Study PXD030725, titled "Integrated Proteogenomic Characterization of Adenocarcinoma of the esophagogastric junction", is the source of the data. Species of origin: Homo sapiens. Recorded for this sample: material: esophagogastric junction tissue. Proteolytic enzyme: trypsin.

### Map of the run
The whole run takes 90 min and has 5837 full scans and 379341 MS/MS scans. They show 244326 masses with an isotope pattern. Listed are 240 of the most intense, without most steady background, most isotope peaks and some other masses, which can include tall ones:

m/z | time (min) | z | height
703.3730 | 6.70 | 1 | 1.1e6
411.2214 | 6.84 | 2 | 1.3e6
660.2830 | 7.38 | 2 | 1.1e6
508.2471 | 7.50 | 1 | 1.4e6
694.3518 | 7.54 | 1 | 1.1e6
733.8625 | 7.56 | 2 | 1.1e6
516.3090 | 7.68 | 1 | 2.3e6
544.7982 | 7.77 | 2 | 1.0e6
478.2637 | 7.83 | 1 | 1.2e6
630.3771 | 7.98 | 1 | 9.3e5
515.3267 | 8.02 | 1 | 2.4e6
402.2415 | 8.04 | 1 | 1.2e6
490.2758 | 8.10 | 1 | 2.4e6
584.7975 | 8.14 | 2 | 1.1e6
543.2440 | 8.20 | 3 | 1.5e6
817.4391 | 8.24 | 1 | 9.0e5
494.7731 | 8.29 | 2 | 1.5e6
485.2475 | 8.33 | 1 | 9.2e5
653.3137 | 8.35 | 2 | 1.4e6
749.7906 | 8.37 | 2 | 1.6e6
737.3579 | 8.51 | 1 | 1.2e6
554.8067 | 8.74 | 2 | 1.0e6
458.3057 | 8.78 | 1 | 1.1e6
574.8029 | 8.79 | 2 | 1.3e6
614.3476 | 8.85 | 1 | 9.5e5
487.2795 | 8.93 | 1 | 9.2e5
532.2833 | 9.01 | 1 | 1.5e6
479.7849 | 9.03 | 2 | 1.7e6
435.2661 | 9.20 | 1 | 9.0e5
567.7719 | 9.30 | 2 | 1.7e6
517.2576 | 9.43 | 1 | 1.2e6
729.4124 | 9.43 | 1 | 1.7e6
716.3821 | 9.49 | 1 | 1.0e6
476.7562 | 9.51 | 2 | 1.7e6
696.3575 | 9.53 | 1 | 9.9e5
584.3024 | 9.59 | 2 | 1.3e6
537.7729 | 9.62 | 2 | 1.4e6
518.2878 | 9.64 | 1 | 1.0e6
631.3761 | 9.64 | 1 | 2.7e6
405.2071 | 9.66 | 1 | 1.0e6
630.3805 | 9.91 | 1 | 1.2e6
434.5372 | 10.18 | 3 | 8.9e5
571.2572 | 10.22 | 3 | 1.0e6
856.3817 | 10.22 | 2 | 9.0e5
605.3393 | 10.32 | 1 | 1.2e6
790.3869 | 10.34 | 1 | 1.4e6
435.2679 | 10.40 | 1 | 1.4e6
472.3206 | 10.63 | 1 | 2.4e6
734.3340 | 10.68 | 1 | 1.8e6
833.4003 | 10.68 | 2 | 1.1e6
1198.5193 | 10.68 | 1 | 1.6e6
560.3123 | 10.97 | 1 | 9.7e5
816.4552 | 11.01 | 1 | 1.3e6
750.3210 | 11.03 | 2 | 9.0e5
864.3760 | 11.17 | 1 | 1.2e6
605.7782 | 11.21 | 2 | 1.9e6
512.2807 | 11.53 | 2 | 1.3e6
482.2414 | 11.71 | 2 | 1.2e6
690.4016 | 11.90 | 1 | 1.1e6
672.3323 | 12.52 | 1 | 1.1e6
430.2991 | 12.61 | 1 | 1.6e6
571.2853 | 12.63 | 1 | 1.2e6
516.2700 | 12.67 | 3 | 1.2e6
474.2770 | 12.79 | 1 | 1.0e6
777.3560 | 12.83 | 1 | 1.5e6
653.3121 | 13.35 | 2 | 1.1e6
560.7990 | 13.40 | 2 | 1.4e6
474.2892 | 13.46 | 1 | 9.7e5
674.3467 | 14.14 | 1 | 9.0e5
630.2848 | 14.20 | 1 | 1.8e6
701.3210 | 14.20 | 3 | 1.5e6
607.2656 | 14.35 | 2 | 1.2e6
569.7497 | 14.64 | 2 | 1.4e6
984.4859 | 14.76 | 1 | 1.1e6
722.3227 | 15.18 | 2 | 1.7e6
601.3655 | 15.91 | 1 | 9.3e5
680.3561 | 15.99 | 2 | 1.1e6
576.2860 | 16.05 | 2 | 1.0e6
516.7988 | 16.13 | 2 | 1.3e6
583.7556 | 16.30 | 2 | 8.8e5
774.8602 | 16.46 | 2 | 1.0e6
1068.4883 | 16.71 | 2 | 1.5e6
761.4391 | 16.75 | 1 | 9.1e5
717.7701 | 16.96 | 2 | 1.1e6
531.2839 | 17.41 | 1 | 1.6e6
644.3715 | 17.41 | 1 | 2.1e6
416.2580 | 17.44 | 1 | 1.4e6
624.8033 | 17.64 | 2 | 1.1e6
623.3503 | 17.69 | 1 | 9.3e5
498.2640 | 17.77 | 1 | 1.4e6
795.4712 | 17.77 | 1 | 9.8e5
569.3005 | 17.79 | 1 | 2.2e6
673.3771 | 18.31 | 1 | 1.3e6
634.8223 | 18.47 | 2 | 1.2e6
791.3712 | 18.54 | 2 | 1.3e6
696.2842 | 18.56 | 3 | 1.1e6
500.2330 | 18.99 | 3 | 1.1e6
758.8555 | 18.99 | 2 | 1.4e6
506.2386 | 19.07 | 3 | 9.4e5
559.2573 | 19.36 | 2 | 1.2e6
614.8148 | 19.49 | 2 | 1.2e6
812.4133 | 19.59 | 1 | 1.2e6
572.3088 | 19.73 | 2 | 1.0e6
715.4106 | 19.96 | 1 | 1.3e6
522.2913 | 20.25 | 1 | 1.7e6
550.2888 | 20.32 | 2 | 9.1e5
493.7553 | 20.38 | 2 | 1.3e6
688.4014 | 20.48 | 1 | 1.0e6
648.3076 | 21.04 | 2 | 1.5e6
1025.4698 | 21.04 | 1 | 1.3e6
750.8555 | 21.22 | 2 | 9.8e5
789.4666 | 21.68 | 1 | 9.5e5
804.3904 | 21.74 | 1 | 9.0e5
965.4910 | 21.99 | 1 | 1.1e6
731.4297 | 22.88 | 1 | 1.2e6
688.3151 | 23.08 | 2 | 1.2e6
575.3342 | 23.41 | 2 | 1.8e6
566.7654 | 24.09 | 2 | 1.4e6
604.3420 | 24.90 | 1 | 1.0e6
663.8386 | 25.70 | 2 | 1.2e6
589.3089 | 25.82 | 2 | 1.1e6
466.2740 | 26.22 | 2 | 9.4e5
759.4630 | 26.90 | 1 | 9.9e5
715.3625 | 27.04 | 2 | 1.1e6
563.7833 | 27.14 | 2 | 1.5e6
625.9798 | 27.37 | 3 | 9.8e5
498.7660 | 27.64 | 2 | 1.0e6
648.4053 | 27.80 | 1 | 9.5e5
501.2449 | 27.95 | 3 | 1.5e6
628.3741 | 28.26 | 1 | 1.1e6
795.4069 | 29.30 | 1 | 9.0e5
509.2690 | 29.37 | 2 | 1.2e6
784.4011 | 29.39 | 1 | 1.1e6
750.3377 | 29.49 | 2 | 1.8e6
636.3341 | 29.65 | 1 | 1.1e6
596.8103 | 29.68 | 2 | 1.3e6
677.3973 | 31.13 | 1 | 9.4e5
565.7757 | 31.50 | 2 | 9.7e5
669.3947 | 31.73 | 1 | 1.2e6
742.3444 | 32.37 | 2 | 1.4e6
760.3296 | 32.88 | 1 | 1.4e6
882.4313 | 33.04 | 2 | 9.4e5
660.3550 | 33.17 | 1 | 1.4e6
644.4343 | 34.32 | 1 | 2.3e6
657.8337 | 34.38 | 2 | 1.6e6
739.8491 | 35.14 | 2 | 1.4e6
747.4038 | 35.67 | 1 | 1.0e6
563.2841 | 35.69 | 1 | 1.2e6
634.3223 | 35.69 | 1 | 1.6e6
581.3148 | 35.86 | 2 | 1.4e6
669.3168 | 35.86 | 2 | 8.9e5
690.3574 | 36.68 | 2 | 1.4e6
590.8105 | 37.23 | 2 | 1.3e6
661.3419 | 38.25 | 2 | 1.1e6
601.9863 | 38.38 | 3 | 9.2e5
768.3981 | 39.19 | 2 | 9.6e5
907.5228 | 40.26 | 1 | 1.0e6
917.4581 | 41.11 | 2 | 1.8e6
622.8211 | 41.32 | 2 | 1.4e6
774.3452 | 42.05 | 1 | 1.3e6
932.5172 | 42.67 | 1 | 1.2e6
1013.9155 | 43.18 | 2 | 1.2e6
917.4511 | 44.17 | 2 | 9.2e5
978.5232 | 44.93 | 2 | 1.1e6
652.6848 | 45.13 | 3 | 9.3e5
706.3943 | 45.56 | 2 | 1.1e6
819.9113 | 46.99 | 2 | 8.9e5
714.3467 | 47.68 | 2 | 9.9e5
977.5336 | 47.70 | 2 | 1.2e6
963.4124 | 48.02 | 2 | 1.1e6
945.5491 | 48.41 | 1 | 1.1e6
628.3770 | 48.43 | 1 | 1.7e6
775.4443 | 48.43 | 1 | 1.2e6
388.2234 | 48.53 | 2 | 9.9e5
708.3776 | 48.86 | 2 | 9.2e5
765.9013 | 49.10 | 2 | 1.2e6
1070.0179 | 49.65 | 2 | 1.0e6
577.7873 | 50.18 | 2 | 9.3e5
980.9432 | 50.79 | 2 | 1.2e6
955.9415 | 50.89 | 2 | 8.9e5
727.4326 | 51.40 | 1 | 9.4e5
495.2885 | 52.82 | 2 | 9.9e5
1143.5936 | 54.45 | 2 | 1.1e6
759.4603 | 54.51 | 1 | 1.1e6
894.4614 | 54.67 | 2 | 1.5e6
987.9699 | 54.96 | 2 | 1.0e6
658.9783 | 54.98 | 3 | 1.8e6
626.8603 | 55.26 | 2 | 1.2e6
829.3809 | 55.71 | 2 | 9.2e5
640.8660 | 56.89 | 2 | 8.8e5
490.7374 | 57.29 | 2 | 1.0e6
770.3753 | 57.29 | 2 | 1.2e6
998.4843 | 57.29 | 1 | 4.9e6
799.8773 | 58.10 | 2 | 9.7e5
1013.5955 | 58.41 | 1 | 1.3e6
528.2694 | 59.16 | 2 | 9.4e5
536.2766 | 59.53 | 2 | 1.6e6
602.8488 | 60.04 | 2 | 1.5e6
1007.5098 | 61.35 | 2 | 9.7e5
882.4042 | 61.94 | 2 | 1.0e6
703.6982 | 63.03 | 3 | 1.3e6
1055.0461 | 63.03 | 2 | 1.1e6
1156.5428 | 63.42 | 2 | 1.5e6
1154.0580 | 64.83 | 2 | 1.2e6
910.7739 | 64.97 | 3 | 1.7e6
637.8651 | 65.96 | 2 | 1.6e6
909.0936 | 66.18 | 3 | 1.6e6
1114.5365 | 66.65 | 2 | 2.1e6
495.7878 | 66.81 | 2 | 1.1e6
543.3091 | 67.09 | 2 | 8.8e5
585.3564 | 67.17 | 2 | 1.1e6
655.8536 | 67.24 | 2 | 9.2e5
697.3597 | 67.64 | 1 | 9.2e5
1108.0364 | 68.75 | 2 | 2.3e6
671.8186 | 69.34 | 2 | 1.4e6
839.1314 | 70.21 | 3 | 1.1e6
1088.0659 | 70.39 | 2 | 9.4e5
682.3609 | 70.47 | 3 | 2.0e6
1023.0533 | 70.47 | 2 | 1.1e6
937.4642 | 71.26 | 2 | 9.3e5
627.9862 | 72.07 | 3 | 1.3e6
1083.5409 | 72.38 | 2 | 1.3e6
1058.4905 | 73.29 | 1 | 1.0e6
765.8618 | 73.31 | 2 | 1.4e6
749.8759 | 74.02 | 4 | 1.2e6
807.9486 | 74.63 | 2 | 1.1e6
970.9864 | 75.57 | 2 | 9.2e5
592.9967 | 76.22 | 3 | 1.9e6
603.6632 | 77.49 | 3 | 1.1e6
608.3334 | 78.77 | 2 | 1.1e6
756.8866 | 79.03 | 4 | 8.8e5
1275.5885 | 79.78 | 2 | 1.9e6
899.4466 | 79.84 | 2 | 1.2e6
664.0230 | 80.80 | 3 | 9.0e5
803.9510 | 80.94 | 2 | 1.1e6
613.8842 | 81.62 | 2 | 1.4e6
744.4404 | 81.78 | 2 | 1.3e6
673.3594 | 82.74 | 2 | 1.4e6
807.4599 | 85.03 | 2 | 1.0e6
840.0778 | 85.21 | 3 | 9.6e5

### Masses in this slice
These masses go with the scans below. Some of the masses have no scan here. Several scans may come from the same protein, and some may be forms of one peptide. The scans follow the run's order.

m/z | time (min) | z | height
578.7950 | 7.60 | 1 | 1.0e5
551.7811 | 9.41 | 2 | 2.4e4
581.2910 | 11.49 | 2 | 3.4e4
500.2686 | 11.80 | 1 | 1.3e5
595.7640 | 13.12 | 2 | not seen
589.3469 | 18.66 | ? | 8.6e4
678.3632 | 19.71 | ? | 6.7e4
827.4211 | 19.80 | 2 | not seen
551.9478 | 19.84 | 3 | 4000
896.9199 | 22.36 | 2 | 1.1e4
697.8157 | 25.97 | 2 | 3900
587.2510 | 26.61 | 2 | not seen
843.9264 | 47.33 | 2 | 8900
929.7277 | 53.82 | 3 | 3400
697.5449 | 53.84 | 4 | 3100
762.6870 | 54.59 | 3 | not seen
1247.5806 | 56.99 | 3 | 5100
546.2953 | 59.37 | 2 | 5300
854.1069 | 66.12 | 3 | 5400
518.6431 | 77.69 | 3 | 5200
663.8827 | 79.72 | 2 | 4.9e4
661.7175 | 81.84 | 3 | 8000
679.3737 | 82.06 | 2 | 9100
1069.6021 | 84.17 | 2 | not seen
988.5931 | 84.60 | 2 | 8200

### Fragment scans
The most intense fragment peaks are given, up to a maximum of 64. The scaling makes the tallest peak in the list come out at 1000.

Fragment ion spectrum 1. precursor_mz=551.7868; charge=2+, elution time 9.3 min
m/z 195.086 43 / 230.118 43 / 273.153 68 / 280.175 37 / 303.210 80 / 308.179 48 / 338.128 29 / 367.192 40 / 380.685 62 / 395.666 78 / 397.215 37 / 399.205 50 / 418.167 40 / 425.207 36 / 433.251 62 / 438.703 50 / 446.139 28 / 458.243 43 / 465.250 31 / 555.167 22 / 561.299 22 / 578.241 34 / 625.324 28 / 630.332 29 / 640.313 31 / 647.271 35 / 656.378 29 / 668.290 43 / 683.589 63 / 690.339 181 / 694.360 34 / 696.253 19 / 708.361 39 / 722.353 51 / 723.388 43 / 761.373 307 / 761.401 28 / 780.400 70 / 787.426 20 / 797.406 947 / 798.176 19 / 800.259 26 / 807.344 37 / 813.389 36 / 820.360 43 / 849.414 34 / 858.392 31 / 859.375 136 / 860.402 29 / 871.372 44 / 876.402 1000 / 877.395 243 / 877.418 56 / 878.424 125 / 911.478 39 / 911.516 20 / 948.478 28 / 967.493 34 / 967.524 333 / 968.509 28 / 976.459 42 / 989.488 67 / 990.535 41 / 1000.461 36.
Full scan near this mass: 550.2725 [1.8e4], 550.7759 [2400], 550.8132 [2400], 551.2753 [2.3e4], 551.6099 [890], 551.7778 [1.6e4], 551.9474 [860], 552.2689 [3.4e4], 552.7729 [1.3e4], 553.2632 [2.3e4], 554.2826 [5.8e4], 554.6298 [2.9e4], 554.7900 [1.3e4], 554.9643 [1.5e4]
Matched peaks:
mz,ion
303.21,y2
561.30,y4
690.34,y5
761.37,y6
876.40,y7
438.70,y7^2
989.49,y8
858.39,y7-18
859.38,y7-17
Candidate: LIDAEEEKR
Assignment confidence: secure
Other contenders: -

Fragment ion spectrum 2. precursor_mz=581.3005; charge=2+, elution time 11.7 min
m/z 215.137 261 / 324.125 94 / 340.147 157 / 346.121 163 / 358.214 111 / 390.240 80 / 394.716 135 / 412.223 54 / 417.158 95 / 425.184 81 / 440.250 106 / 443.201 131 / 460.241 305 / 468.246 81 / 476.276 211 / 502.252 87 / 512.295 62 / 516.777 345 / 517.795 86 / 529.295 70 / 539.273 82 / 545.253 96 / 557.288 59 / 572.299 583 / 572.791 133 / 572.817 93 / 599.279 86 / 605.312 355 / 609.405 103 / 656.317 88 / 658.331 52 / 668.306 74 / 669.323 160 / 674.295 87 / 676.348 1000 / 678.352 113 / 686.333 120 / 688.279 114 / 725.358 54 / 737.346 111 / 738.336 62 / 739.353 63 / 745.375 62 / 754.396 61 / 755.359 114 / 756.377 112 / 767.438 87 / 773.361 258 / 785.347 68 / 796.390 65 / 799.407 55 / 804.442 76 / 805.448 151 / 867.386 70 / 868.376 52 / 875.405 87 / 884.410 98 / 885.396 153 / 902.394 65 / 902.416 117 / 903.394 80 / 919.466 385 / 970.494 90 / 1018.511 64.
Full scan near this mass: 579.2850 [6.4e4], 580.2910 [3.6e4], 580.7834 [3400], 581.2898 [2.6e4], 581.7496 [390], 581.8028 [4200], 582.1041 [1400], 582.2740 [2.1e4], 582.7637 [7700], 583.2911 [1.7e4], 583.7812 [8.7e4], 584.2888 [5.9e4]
Matched peaks:
mz,ion
476.28,y4
605.31,y5
676.35,y6
804.44,y7
919.47,y8
460.24,y8^2
516.78,y9^2
557.29,b5
686.33,b6
773.36,b7
902.42,b8
658.33,y6-18
340.15,b3-18
468.25,b4-18
539.27,b5-18
755.36,b7-18
884.41,b8-18
885.40,b8-17
443.20,b8-17^2
215.14,a2
529.30,a5
745.38,a7
572.30,parent-18^2
572.79,parent-17^2
346.12,internal-ESE
417.16,internal-AESE
Candidate: ELDKAESEIK
Assignment confidence: secure
Other contenders: -

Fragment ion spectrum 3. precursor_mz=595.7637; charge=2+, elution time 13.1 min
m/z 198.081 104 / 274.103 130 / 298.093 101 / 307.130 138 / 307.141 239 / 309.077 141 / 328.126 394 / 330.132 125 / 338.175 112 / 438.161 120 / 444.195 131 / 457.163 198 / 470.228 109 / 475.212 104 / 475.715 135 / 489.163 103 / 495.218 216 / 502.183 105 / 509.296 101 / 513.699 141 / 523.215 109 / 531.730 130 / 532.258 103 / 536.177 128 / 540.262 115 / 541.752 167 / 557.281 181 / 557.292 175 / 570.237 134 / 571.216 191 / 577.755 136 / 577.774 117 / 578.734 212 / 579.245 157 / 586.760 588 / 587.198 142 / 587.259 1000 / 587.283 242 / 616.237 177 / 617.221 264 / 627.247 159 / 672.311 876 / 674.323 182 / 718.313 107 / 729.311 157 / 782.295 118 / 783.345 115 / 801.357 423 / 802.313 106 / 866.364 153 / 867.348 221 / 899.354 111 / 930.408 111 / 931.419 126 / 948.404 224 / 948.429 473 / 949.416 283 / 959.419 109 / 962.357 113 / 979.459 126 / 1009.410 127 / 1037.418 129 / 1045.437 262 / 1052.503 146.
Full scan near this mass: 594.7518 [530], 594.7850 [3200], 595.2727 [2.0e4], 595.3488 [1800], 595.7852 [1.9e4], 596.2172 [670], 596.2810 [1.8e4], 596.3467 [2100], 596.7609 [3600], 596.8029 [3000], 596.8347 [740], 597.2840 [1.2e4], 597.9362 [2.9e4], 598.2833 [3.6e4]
Matched peaks:
mz,ion
307.14,y2
444.20,y3
557.29,y4
672.31,y5
801.36,y6
948.43,y7
531.73,y8^2
540.26,y4-17
783.35,y6-18
930.41,y7-18
1045.44,y8-17
523.22,y8-17^2
616.24,b5-18
617.22,b5-17
729.31,b6-18
866.36,b7-18
867.35,b7-17
513.70,b8-18^2
586.76,parent-18^2
587.26,parent-17^2
298.09,internal-HC[Carbamidomethyl]
495.22,internal-EDLH
931.42,y7-18 isotope
Candidate: QNFEDLHC[Carbamidomethyl]K
Assignment confidence: secure
Other contenders: -

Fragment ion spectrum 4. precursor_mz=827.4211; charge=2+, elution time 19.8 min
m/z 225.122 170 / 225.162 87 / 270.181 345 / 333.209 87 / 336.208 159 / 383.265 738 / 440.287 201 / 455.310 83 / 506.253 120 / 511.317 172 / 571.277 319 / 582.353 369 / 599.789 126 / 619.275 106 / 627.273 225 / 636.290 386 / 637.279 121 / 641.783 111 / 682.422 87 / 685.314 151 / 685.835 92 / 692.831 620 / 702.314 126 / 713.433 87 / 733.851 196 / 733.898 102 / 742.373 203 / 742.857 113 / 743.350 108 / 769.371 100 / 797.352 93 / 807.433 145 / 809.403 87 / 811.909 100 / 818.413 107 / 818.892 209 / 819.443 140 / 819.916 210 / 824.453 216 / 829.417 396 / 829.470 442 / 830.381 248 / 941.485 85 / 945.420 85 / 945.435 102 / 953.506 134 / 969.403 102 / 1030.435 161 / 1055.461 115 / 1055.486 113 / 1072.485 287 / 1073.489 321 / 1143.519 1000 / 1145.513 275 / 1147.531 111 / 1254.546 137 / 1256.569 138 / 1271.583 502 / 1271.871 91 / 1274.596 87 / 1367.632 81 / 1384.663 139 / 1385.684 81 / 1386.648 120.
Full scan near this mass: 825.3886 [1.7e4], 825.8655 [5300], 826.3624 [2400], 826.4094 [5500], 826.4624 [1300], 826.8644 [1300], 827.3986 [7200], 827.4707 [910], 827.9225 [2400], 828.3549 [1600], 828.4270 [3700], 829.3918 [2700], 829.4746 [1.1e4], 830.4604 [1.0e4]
Matched peaks:
mz,ion
571.28,y5
702.31,y6
830.38,y7
1072.49,y9
1143.52,y10
1271.58,y11
636.29,y11^2
1384.66,y12
692.83,y12^2
742.37,y13^2
270.18,b3
383.27,b4
511.32,b5
582.35,b6
824.45,b8
1055.46,y9-17
1254.55,y11-17
1367.63,y12-17
733.85,y13-17^2
807.43,b8-17
818.41,parent-18^2
440.29,internal-VVLQ
1073.49,y9 isotope
Candidate: AVVLQAQNQMSEAHK
Assignment confidence: secure
Other contenders: -

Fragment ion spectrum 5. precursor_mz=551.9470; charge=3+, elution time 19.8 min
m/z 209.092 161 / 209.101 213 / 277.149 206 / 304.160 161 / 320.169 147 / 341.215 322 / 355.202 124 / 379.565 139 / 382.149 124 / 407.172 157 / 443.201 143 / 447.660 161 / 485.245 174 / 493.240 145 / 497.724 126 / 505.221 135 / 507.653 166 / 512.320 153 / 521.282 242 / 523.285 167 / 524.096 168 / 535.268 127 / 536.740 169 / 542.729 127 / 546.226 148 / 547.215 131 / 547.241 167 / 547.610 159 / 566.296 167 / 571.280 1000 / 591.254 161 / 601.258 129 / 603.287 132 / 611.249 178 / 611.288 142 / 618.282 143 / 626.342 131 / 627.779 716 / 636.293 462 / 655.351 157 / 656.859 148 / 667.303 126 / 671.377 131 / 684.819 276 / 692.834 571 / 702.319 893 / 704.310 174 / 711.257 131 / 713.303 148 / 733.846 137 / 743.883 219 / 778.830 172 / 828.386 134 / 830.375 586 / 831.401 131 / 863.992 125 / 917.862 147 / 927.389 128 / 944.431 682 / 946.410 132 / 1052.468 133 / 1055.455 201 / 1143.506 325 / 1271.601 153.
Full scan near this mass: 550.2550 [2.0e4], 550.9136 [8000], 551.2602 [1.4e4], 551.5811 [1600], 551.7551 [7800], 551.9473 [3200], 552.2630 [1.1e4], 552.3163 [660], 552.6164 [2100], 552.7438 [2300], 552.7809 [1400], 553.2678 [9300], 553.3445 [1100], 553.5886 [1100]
The same neutral mass as scan 4, at another charge and at about the same time. The peaks in common include scan 4's y5, y6, y7, y10, y11, y11^2 and y12^2.
Matched peaks:
mz,ion
355.20,y3
571.28,y5
702.32,y6
830.38,y7
944.43,y8
536.74,y9^2
1143.51,y10
1271.60,y11
636.29,y11^2
692.83,y12^2
407.17,y7-17^2
927.39,y8-17
1055.46,y9-17
627.78,y11-17^2
733.85,y13-17^2
209.10,internal-AH
341.22,internal-VLQ
Candidate: AVVLQAQNQMSEAHK
Assignment confidence: secure
Other contenders: -

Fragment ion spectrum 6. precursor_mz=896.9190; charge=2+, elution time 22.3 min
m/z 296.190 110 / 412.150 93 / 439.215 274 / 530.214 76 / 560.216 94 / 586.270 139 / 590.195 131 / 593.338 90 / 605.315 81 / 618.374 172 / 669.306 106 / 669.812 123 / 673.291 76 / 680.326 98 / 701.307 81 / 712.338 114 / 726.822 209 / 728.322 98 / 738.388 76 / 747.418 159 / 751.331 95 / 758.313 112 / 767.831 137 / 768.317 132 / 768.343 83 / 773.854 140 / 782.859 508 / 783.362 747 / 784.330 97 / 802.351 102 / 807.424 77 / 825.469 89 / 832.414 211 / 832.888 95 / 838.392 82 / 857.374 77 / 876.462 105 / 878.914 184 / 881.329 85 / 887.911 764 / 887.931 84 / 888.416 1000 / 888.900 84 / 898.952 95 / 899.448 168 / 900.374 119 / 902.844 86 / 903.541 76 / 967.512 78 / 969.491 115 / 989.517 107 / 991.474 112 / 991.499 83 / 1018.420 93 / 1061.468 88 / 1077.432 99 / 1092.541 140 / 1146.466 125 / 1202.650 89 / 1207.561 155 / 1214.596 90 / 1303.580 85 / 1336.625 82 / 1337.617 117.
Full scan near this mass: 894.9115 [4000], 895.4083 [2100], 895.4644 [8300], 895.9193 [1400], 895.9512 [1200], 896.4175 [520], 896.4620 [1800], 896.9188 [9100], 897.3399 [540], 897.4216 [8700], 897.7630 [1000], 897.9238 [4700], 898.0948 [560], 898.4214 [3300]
Matched peaks:
mz,ion
618.37,y5
747.42,y6
876.46,y7
991.50,y8
1092.54,y9
1207.56,y10
1336.63,y11
782.86,y13^2
832.41,y14^2
586.27,b5
701.31,b6
802.35,b7
773.85,y13-18^2
439.22,b4-18
784.33,b7-18
758.31,b13-18^2
887.91,parent-18^2
888.42,parent-17^2
783.36,y13^2 isotope
1337.62,y11 isotope
Candidate: EVLDEDTDEEKETLK
Assignment confidence: secure
Other contenders: -

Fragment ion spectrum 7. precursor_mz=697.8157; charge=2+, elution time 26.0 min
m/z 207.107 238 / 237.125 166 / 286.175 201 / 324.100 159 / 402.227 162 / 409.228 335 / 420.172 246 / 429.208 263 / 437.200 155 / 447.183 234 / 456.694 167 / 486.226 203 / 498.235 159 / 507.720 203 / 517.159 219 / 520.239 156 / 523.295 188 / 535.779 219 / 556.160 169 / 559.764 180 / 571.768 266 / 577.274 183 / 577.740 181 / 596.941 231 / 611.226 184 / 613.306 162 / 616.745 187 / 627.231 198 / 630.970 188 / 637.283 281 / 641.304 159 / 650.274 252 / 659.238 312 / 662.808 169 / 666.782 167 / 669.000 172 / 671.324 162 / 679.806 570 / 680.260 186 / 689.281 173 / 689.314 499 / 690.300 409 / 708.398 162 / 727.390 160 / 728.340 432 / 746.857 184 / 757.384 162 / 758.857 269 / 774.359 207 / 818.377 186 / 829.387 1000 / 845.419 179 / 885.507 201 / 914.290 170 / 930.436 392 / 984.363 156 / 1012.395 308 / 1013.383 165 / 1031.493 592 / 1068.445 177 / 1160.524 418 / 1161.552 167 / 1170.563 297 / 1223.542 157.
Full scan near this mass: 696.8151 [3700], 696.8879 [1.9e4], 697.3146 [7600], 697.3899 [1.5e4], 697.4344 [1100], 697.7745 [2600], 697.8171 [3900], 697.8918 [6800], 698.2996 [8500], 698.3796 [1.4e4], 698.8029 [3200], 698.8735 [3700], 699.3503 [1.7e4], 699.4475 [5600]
Matched peaks:
mz,ion
409.23,y3
671.32,y5
728.34,y6
829.39,y7
930.44,y8
1031.49,y9
1160.52,y10
571.77,y10-18^2
447.18,b4-18
207.11,a2
Candidate: SFETTTGFDPHR
Assignment confidence: secure
Other contenders: -

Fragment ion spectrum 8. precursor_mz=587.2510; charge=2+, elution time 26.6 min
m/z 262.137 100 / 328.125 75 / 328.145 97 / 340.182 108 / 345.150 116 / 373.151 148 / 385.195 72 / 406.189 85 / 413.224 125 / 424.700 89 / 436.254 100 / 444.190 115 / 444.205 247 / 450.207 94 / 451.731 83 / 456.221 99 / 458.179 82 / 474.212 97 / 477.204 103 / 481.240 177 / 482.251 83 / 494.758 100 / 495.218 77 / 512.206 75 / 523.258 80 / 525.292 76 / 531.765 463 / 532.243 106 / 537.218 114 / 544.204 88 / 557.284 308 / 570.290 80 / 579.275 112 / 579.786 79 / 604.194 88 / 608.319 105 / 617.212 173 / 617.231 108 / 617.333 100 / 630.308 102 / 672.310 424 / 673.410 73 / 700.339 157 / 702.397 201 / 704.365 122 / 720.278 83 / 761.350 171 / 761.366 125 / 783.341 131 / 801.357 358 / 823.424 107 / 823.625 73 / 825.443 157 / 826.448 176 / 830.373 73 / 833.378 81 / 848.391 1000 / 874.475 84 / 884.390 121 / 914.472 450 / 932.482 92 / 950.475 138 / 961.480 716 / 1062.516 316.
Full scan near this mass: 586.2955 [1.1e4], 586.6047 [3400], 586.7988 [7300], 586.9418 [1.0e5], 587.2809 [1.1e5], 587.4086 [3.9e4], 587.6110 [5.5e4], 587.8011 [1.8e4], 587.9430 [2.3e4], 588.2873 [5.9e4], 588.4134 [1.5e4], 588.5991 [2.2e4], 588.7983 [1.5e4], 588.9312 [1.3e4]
Against scan 3, this peptide measures about 17.03 Da lighter. Recurring here: scan 3's y3, y4, y5 and y6.
Matched peaks:
mz,ion
444.21,y3
557.28,y4
672.31,y5
801.36,y6
373.15,b3
617.21,b5
328.15,y5-17^2
783.34,y6-18
345.15,a3
Candidate: [Gln->pyro-Glu]-QNFEDLHC[Carbamidomethyl]K
Assignment confidence: secure
Other contenders: -

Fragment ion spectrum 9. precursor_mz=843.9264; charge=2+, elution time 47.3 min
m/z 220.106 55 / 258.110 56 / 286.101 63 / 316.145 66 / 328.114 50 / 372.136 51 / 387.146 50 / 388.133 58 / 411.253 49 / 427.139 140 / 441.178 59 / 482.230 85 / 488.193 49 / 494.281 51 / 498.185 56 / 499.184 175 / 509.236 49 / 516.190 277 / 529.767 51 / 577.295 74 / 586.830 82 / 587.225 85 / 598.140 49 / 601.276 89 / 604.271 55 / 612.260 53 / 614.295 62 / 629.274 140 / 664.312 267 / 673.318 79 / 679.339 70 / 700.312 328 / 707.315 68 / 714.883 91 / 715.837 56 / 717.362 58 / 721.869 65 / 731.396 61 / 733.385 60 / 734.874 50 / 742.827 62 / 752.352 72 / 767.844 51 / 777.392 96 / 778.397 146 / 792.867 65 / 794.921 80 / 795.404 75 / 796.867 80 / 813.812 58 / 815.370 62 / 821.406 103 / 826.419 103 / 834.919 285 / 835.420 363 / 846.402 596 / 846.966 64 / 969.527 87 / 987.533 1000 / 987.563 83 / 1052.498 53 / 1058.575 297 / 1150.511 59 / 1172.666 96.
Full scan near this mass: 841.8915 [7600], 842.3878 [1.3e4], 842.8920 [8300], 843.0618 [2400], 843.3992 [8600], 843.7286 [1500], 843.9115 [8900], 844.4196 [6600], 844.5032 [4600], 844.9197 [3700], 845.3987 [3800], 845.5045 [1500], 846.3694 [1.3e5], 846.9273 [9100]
Matched peaks:
mz,ion
664.31,y6
777.39,y7
987.53,y9
1058.58,y10
714.88,y14^2
388.13,b3
516.19,b5
629.27,b6
700.31,b7
969.53,y9-18
427.14,b4-18
498.19,b5-18
488.19,a5
834.92,parent-18^2
835.42,parent-17^2
Candidate: EEEGALAPLLSHGQVH
Assignment confidence: secure
Other contenders: -

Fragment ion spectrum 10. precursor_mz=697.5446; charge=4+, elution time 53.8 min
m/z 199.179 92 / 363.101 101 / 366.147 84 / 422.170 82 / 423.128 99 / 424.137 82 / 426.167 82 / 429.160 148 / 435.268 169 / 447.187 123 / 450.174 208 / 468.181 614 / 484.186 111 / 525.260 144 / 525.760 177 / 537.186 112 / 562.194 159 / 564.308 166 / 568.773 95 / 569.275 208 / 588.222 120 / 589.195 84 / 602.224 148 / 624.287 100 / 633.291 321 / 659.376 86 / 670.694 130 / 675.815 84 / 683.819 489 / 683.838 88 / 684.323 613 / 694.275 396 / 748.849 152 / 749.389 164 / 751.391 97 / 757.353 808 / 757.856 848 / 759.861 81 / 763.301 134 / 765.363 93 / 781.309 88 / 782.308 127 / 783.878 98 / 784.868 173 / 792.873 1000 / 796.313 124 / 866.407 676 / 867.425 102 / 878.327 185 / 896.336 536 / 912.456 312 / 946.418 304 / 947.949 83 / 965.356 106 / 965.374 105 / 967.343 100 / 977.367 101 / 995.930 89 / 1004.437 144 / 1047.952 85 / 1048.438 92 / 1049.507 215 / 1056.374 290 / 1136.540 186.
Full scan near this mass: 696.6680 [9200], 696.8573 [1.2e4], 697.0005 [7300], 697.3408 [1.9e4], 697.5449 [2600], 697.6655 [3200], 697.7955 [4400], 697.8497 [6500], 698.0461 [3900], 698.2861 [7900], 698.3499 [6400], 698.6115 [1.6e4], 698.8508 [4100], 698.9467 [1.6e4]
Matched peaks:
mz,ion
435.27,y3
564.31,y4
749.39,y6
912.46,y7
1049.51,y8
525.26,y8^2
1136.54,y9
568.77,y9^2
633.29,y10^2
683.82,y11^2
757.35,y12^2
792.87,y13^2
866.41,y14^2
946.42,y15^2
468.18,b5
694.28,b7
781.31,b8
896.34,b9
1056.37,b10
602.22,b11^2
624.29,y10-18^2
748.85,y12-17^2
783.88,y13-18^2
450.17,b5-18
763.30,b8-18
878.33,b9-18
423.13,internal-DC[Carbamidomethyl]F
429.16,internal-PESD
525.76,y8^2 isotope
684.32,y11^2 isotope
757.86,y12^2 isotope
Candidate: GHDGTPESDC[Carbamidomethyl]FAFTESHYNAELFR
Assignment confidence: secure
Other contenders: -

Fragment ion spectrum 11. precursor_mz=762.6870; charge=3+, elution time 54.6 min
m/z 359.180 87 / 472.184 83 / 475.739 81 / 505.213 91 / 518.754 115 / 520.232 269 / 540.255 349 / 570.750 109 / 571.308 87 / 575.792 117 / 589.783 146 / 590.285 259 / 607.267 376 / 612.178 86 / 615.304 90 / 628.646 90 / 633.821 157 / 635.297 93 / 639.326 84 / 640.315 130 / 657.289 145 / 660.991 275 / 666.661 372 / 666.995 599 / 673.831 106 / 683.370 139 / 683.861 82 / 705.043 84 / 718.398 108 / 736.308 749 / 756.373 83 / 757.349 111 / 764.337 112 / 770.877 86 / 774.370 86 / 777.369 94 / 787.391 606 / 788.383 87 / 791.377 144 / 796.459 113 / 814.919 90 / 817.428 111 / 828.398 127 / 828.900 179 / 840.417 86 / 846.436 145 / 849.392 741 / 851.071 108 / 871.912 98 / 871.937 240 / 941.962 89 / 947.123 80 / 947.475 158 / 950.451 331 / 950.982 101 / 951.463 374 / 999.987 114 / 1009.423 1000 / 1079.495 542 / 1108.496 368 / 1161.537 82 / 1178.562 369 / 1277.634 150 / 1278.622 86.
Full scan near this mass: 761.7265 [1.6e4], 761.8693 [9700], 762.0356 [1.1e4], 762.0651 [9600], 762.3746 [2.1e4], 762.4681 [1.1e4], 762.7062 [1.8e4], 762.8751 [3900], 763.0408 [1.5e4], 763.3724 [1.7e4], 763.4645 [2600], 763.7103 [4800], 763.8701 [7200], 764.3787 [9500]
Matched peaks:
mz,ion
520.23,y4
607.27,y5
736.31,y6
849.39,y7
1009.42,y8
505.21,y8^2
1108.50,y9
787.39,b7
950.45,b8
475.74,b8^2
1079.50,b9
540.26,b9^2
1178.56,b10
589.78,b10^2
1277.63,b11
639.33,b11^2
840.42,b14^2
657.29,b6-17
1161.54,b10-17
Candidate: KNNTDTLYEVVC[Carbamidomethyl]LESESER
Assignment confidence: secure
Other contenders: -

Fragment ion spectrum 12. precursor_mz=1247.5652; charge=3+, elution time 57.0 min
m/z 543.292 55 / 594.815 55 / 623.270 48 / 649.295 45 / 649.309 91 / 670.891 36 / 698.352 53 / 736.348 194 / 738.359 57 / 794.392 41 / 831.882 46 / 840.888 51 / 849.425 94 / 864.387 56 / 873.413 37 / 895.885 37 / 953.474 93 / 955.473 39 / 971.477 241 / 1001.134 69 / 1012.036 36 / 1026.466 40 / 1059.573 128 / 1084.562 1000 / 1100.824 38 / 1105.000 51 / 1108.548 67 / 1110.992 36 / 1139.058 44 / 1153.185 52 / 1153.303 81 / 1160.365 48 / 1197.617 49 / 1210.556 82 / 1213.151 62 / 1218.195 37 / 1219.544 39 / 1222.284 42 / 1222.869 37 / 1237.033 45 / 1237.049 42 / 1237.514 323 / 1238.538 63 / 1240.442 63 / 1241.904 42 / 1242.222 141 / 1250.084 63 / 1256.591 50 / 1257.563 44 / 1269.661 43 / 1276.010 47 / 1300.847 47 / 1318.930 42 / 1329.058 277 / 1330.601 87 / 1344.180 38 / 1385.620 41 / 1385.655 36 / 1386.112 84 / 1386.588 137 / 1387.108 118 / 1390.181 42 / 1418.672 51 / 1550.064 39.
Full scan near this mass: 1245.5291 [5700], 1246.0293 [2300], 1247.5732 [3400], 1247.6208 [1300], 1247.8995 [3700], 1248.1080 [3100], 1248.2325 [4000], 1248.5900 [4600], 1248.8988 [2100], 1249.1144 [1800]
Matched peaks:
mz,ion
649.31,y7
736.35,y8
849.43,y9
1059.57,y11
594.82,y12^2
895.89,y17^2
1237.03,y23^2
1329.06,y25^2
1385.62,y26^2
698.35,b7
971.48,b10
1084.56,b11
953.47,b10-18
1241.90,parent-17^3
623.27,internal-PSPPED
1386.11,y26^2 isotope
Candidate: LPQSGSQSSVIPSPPEDDEEEDNDEPLLSGSGDVSK
Assignment confidence: probable
Other contenders: -

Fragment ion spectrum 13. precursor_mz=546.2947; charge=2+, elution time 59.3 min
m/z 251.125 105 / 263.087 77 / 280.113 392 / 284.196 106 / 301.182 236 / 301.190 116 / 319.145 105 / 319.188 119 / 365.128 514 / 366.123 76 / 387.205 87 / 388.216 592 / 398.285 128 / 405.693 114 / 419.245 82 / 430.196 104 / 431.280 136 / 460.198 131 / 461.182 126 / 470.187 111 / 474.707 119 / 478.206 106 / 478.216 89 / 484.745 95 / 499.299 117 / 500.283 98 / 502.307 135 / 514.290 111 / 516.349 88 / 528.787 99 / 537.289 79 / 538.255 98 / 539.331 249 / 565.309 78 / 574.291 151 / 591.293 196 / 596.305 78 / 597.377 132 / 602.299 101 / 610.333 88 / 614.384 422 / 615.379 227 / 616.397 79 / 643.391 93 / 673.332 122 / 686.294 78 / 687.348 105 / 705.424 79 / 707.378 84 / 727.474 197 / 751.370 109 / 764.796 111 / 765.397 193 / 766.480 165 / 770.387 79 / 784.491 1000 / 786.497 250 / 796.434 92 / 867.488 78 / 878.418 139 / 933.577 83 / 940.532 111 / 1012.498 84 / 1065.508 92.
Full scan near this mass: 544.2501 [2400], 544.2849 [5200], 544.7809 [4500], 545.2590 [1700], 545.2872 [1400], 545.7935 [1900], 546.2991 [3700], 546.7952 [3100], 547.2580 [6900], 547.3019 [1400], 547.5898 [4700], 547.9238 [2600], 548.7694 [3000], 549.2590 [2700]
Matched peaks:
mz,ion
301.19,y3
388.22,y4
614.38,y6
727.47,y7
784.49,y8
365.13,b3
478.22,b4
591.29,b5
766.48,y8-18
460.20,b4-18
280.11,a2
537.29,parent-18^2
284.20,internal-GLL
Candidate: C[Carbamidomethyl]FGLLLSPGK
Assignment confidence: secure
Other contenders: -

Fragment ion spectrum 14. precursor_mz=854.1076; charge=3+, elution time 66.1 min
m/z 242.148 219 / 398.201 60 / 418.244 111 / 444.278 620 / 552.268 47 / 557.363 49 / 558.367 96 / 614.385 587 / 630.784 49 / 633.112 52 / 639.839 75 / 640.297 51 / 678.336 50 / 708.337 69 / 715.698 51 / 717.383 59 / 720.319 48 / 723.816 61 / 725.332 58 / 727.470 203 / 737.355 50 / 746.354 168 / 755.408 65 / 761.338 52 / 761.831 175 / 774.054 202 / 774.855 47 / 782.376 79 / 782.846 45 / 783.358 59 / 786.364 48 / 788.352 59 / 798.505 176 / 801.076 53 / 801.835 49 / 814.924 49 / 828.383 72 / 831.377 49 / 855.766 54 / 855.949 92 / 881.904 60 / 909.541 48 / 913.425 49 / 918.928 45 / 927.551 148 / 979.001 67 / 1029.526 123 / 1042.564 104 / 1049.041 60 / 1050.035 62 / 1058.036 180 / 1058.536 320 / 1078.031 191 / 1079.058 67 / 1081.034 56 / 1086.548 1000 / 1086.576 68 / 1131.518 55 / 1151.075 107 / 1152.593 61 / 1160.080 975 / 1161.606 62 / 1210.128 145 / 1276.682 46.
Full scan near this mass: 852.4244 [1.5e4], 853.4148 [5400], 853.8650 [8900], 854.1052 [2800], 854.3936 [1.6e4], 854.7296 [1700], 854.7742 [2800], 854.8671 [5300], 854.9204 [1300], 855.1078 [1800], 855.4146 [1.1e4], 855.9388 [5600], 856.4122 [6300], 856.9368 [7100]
Matched peaks:
mz,ion
444.28,y4
557.36,y5
614.39,y6
727.47,y7
798.51,y8
927.55,y9
1042.56,y10
1276.68,y12
814.92,y15^2
979.00,y18^2
1029.53,y19^2
1058.04,y20^2
1086.55,y21^2
1160.08,y22^2
242.15,b3
881.90,b17^2
909.54,y9-18
1049.04,y20-18^2
1078.03,y21-17^2
1151.08,y22-18^2
1058.54,y20^2 isotope
Candidate: AAVFGGTQSLHTNSFDEALGLPTVK
Assignment confidence: secure
Other contenders: -

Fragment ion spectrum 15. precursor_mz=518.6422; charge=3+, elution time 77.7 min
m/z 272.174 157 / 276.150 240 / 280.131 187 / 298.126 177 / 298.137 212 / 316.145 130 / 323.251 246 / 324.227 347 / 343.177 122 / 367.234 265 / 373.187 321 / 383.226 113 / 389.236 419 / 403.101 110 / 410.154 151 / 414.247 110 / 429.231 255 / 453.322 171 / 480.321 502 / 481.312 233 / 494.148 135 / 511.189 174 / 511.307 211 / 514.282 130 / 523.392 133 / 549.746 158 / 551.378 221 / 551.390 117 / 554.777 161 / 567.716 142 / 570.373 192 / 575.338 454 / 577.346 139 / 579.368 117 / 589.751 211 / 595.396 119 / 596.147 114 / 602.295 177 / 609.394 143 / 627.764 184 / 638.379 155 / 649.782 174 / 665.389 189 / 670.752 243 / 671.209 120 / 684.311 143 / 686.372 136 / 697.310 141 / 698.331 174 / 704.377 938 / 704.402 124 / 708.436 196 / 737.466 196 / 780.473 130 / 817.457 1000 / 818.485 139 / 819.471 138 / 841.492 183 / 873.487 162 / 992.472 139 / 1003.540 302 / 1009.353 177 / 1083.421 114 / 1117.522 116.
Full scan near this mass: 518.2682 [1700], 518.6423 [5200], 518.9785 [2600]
Matched peaks:
mz,ion
276.15,y2
389.24,y3
575.34,y5
704.38,y6
817.46,y7
1003.54,y8
551.39,b5
737.47,b6
704.40,b12^2
686.37,y6-18
523.39,a5
298.14,internal-ESV-18
316.15,internal-ESV
324.23,internal-PLI
429.23,internal-IESV
Candidate: VKPLIWIESVIEK
Assignment confidence: secure
Other contenders: -

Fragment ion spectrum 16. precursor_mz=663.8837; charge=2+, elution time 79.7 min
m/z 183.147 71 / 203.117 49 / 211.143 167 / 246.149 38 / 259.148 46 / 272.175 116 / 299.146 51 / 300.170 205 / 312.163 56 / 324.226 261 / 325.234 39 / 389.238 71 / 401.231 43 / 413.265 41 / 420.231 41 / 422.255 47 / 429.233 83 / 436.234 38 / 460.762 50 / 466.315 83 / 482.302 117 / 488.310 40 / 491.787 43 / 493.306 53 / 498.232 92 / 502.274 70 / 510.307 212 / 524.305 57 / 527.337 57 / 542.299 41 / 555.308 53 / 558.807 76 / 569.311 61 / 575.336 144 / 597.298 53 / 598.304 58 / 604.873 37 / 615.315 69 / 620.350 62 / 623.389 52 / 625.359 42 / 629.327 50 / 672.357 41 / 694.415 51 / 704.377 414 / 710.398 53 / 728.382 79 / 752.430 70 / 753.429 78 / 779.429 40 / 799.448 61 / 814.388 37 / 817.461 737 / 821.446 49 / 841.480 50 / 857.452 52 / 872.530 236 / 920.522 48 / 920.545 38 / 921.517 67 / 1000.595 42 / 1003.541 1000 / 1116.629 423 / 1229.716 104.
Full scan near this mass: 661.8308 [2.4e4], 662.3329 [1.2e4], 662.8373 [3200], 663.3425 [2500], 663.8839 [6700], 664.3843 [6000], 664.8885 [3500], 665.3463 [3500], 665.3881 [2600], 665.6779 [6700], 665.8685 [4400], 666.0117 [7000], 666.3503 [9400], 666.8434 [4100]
Against scan 15, this peptide measures about 227.15 Da lighter. Recurring here: that scan's y3, y5, y6, y7 and y8. Shifted by that mass: scan 15's b6 to 510.31 (b4 here).
Matched peaks:
mz,ion
389.24,y3
488.31,y4
575.34,y5
704.38,y6
817.46,y7
1003.54,y8
502.27,y8^2
1116.63,y9
1229.72,y10
211.14,b2
324.23,b3
510.31,b4
623.39,b5
752.43,b6
799.45,y7-18
821.45,b7-18
920.52,b8-18
183.15,a2
272.18,internal-IW-28
300.17,internal-IW
429.23,internal-IESV
Candidate: PLIWIESVIEK
Assignment confidence: secure
Other contenders: -

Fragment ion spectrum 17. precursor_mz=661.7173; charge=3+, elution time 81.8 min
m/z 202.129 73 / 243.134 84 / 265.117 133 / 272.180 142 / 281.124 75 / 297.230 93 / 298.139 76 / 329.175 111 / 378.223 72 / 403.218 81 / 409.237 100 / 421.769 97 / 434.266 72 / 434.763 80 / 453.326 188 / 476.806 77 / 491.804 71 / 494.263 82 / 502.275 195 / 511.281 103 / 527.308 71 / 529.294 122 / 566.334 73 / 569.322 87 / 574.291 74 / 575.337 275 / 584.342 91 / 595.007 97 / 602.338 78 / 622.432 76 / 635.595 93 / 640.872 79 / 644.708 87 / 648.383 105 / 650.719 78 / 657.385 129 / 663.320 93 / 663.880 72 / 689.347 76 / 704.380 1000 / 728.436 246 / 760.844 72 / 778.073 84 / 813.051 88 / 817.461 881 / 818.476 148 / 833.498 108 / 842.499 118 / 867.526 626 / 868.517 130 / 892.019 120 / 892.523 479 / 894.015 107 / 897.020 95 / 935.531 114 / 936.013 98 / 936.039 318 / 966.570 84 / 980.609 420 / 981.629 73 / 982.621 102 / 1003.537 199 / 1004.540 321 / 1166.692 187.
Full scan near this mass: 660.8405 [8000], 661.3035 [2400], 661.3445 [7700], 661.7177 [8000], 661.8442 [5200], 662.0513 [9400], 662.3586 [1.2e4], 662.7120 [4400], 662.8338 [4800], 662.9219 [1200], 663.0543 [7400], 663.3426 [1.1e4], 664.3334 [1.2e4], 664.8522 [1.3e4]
Against scan 15, this peptide measures about 429.23 Da heavier. Recurring here: that scan's y5, y6, y7 and y8. Shifted by that mass: that scan's b5 to 980.61 (b9 here), b6 to 1166.69 (b10 here).
Matched peaks:
mz,ion
575.34,y5
704.38,y6
817.46,y7
409.24,y7^2
1003.54,y8
502.28,y8^2
663.88,y11^2
892.02,y15^2
935.53,y16^2
529.29,b5
657.39,b6
867.53,b8
434.27,b8^2
980.61,b9
1166.69,b10
511.28,b5-18
243.13,internal-IE
Candidate: LSTQVKPLIWIESVIEK
Assignment confidence: secure
Other contenders: -

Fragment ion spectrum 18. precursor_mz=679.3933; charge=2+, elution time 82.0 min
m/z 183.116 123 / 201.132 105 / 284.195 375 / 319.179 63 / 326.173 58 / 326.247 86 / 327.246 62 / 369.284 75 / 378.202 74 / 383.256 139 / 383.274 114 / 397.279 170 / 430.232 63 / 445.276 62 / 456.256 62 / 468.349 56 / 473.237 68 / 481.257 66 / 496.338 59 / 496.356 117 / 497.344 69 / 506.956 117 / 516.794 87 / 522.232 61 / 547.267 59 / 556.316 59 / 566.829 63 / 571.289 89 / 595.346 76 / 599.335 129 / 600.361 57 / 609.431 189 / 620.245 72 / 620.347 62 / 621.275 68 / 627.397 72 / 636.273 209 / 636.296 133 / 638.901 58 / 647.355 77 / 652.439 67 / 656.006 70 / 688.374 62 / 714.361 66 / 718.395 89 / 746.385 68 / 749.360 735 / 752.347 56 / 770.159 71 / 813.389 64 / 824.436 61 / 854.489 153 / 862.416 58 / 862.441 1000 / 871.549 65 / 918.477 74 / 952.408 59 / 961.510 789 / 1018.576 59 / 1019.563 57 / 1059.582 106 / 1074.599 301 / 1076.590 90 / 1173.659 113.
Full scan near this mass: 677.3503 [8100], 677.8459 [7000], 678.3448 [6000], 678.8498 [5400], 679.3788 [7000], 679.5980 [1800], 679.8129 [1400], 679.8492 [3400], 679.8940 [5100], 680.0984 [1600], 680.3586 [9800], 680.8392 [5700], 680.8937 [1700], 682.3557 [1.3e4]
Matched peaks:
mz,ion
522.23,y4
636.27,y5
749.36,y6
862.44,y7
961.51,y8
481.26,y8^2
1074.60,y9
1173.66,y10
284.20,b3
397.28,b4
609.43,b6
369.28,a4
Candidate: IAVLVLLNEMSR
Assignment confidence: secure
Other contenders: -

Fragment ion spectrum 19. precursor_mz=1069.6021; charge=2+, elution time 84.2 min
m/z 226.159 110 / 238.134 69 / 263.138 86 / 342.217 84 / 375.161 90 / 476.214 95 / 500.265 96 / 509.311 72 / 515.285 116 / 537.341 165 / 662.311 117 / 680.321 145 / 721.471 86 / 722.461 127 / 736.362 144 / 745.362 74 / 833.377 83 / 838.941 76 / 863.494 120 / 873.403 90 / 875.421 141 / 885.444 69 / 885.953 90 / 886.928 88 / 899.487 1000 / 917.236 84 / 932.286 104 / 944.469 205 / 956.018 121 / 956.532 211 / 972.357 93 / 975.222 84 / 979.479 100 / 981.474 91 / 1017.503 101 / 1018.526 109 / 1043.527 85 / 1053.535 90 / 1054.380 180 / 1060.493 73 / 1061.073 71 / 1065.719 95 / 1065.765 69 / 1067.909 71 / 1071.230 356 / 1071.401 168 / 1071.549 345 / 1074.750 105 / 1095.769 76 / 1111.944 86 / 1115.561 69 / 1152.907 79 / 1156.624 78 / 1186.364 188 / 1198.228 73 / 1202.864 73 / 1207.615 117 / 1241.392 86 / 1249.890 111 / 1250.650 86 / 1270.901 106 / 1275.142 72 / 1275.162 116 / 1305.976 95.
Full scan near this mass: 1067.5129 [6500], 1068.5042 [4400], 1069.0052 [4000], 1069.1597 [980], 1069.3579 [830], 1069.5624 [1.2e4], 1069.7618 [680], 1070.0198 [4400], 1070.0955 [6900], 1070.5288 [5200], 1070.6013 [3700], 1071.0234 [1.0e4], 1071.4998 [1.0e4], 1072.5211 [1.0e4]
Matched peaks:
mz,ion
944.47,y9
1043.53,y10
1156.62,y11
899.49,y17^2
956.02,y18^2
537.34,b6
721.47,b8
736.36,y14-17^2
1061.07,parent-17^2
Candidate: GAVIPVLANFIVTGEEQGVPK
Assignment confidence: favoured
Other contenders: -

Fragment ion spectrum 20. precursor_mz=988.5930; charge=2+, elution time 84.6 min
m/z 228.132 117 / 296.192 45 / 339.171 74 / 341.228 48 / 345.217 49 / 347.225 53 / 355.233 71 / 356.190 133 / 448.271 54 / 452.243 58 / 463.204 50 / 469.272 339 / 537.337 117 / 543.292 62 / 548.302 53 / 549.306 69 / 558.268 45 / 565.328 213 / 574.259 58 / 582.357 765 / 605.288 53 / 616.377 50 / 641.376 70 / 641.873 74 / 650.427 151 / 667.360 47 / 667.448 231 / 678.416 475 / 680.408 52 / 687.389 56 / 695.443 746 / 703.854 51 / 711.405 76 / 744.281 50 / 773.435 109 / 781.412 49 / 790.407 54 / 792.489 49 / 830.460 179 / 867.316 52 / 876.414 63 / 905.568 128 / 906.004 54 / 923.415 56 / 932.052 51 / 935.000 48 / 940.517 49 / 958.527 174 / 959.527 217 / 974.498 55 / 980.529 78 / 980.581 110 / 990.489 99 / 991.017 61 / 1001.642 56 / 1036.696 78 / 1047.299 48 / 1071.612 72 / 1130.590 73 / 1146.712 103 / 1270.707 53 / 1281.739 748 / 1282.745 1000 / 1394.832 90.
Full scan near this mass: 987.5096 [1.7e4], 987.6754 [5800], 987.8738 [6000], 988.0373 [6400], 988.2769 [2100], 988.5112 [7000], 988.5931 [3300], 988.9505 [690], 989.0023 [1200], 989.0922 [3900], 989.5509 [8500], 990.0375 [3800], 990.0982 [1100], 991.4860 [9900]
Matched peaks:
mz,ion
347.23,y3
448.27,y4
773.44,y7
830.46,y8
958.53,y9
1071.61,y10
1281.74,y12
641.38,y12^2
1394.83,y13
932.05,y17^2
228.13,b2
356.19,b3
469.27,b4
582.36,b5
695.44,b6
792.49,b7
905.57,b8
1146.71,b10
940.52,y9-18
339.17,b3-17
452.24,b4-17
565.33,b5-17
678.42,b6-17
1001.64,b9-17
667.45,a6
355.23,internal-QLL
641.87,y12^2 isotope
1282.75,y12 isotope
Candidate: LNQLLLPLLQGPDITLSK
Assignment confidence: secure
Other contenders: -

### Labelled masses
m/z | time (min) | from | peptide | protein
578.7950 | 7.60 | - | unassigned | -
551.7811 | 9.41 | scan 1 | LIDAEEEKR | RABGAP1
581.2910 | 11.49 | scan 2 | ELDKAESEIK | RABGAP1
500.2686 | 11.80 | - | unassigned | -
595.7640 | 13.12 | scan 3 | QNFEDLHC[Carbamidomethyl]K | RABGAP1
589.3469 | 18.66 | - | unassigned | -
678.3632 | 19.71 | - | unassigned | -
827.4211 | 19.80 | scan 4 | AVVLQAQNQMSEAHK | ANAPC5
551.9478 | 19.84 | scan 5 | AVVLQAQNQMSEAHK | ANAPC5
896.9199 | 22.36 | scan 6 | EVLDEDTDEEKETLK | RABGAP1
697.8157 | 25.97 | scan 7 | SFETTTGFDPHR | SMPD2
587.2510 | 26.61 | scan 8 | [Gln->pyro-Glu]-QNFEDLHC[Carbamidomethyl]K | RABGAP1
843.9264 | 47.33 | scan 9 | EEEGALAPLLSHGQVH | AP1M2
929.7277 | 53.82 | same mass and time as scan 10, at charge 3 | GHDGTPESDC[Carbamidomethyl]FAFTESHYNAELFR | RABGAP1
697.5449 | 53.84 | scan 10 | GHDGTPESDC[Carbamidomethyl]FAFTESHYNAELFR | RABGAP1
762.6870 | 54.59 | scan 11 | KNNTDTLYEVVC[Carbamidomethyl]LESESER | RABGAP1
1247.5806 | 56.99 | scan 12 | LPQSGSQSSVIPSPPEDDEEEDNDEPLLSGSGDVSK | RABGAP1
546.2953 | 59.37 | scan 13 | C[Carbamidomethyl]FGLLLSPGK | RABGAP1
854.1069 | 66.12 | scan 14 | AAVFGGTQSLHTNSFDEALGLPTVK | MMUT
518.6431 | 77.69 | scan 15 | VKPLIWIESVIEK | AP1M2 (or a close relative)
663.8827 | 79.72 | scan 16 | PLIWIESVIEK | AP1M2 (or a close relative)
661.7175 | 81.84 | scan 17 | LSTQVKPLIWIESVIEK | AP1M2
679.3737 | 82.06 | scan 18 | IAVLVLLNEMSR | ANAPC5
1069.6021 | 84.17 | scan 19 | GAVIPVLANFIVTGEEQGVPK (uncertain) | MMUT, if the peptide is right
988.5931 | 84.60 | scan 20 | LNQLLLPLLQGPDITLSK | ANAPC5

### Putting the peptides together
- Scans 1, 2, 3, 6, 8, 10, 11, 12 and 13: 8 peptides of Rab GTPase-activating protein 1 (RABGAP1, Q9Y3P9). These scans cover residues 221-244, 346-355, 465-483, 496-531, 686-694, 895-903, 919-928 and 990-1004 of its 1069 residues.
- Scans 4, 5, 18 and 20: 3 peptides of Anaphase-promoting complex subunit 5 (ANAPC5, Q9UJX4). These scans cover residues 35-46, 60-77 and 548-562 of its 755 residues.
- Scans 9, 15, 16 and 17: 4 peptides of AP-1 complex subunit mu-2 (AP1M2, Q9Y6Q5). These scans cover residues 41-56 and 269-285 of its 423 residues. 2 of the peptides could also come from a close relative.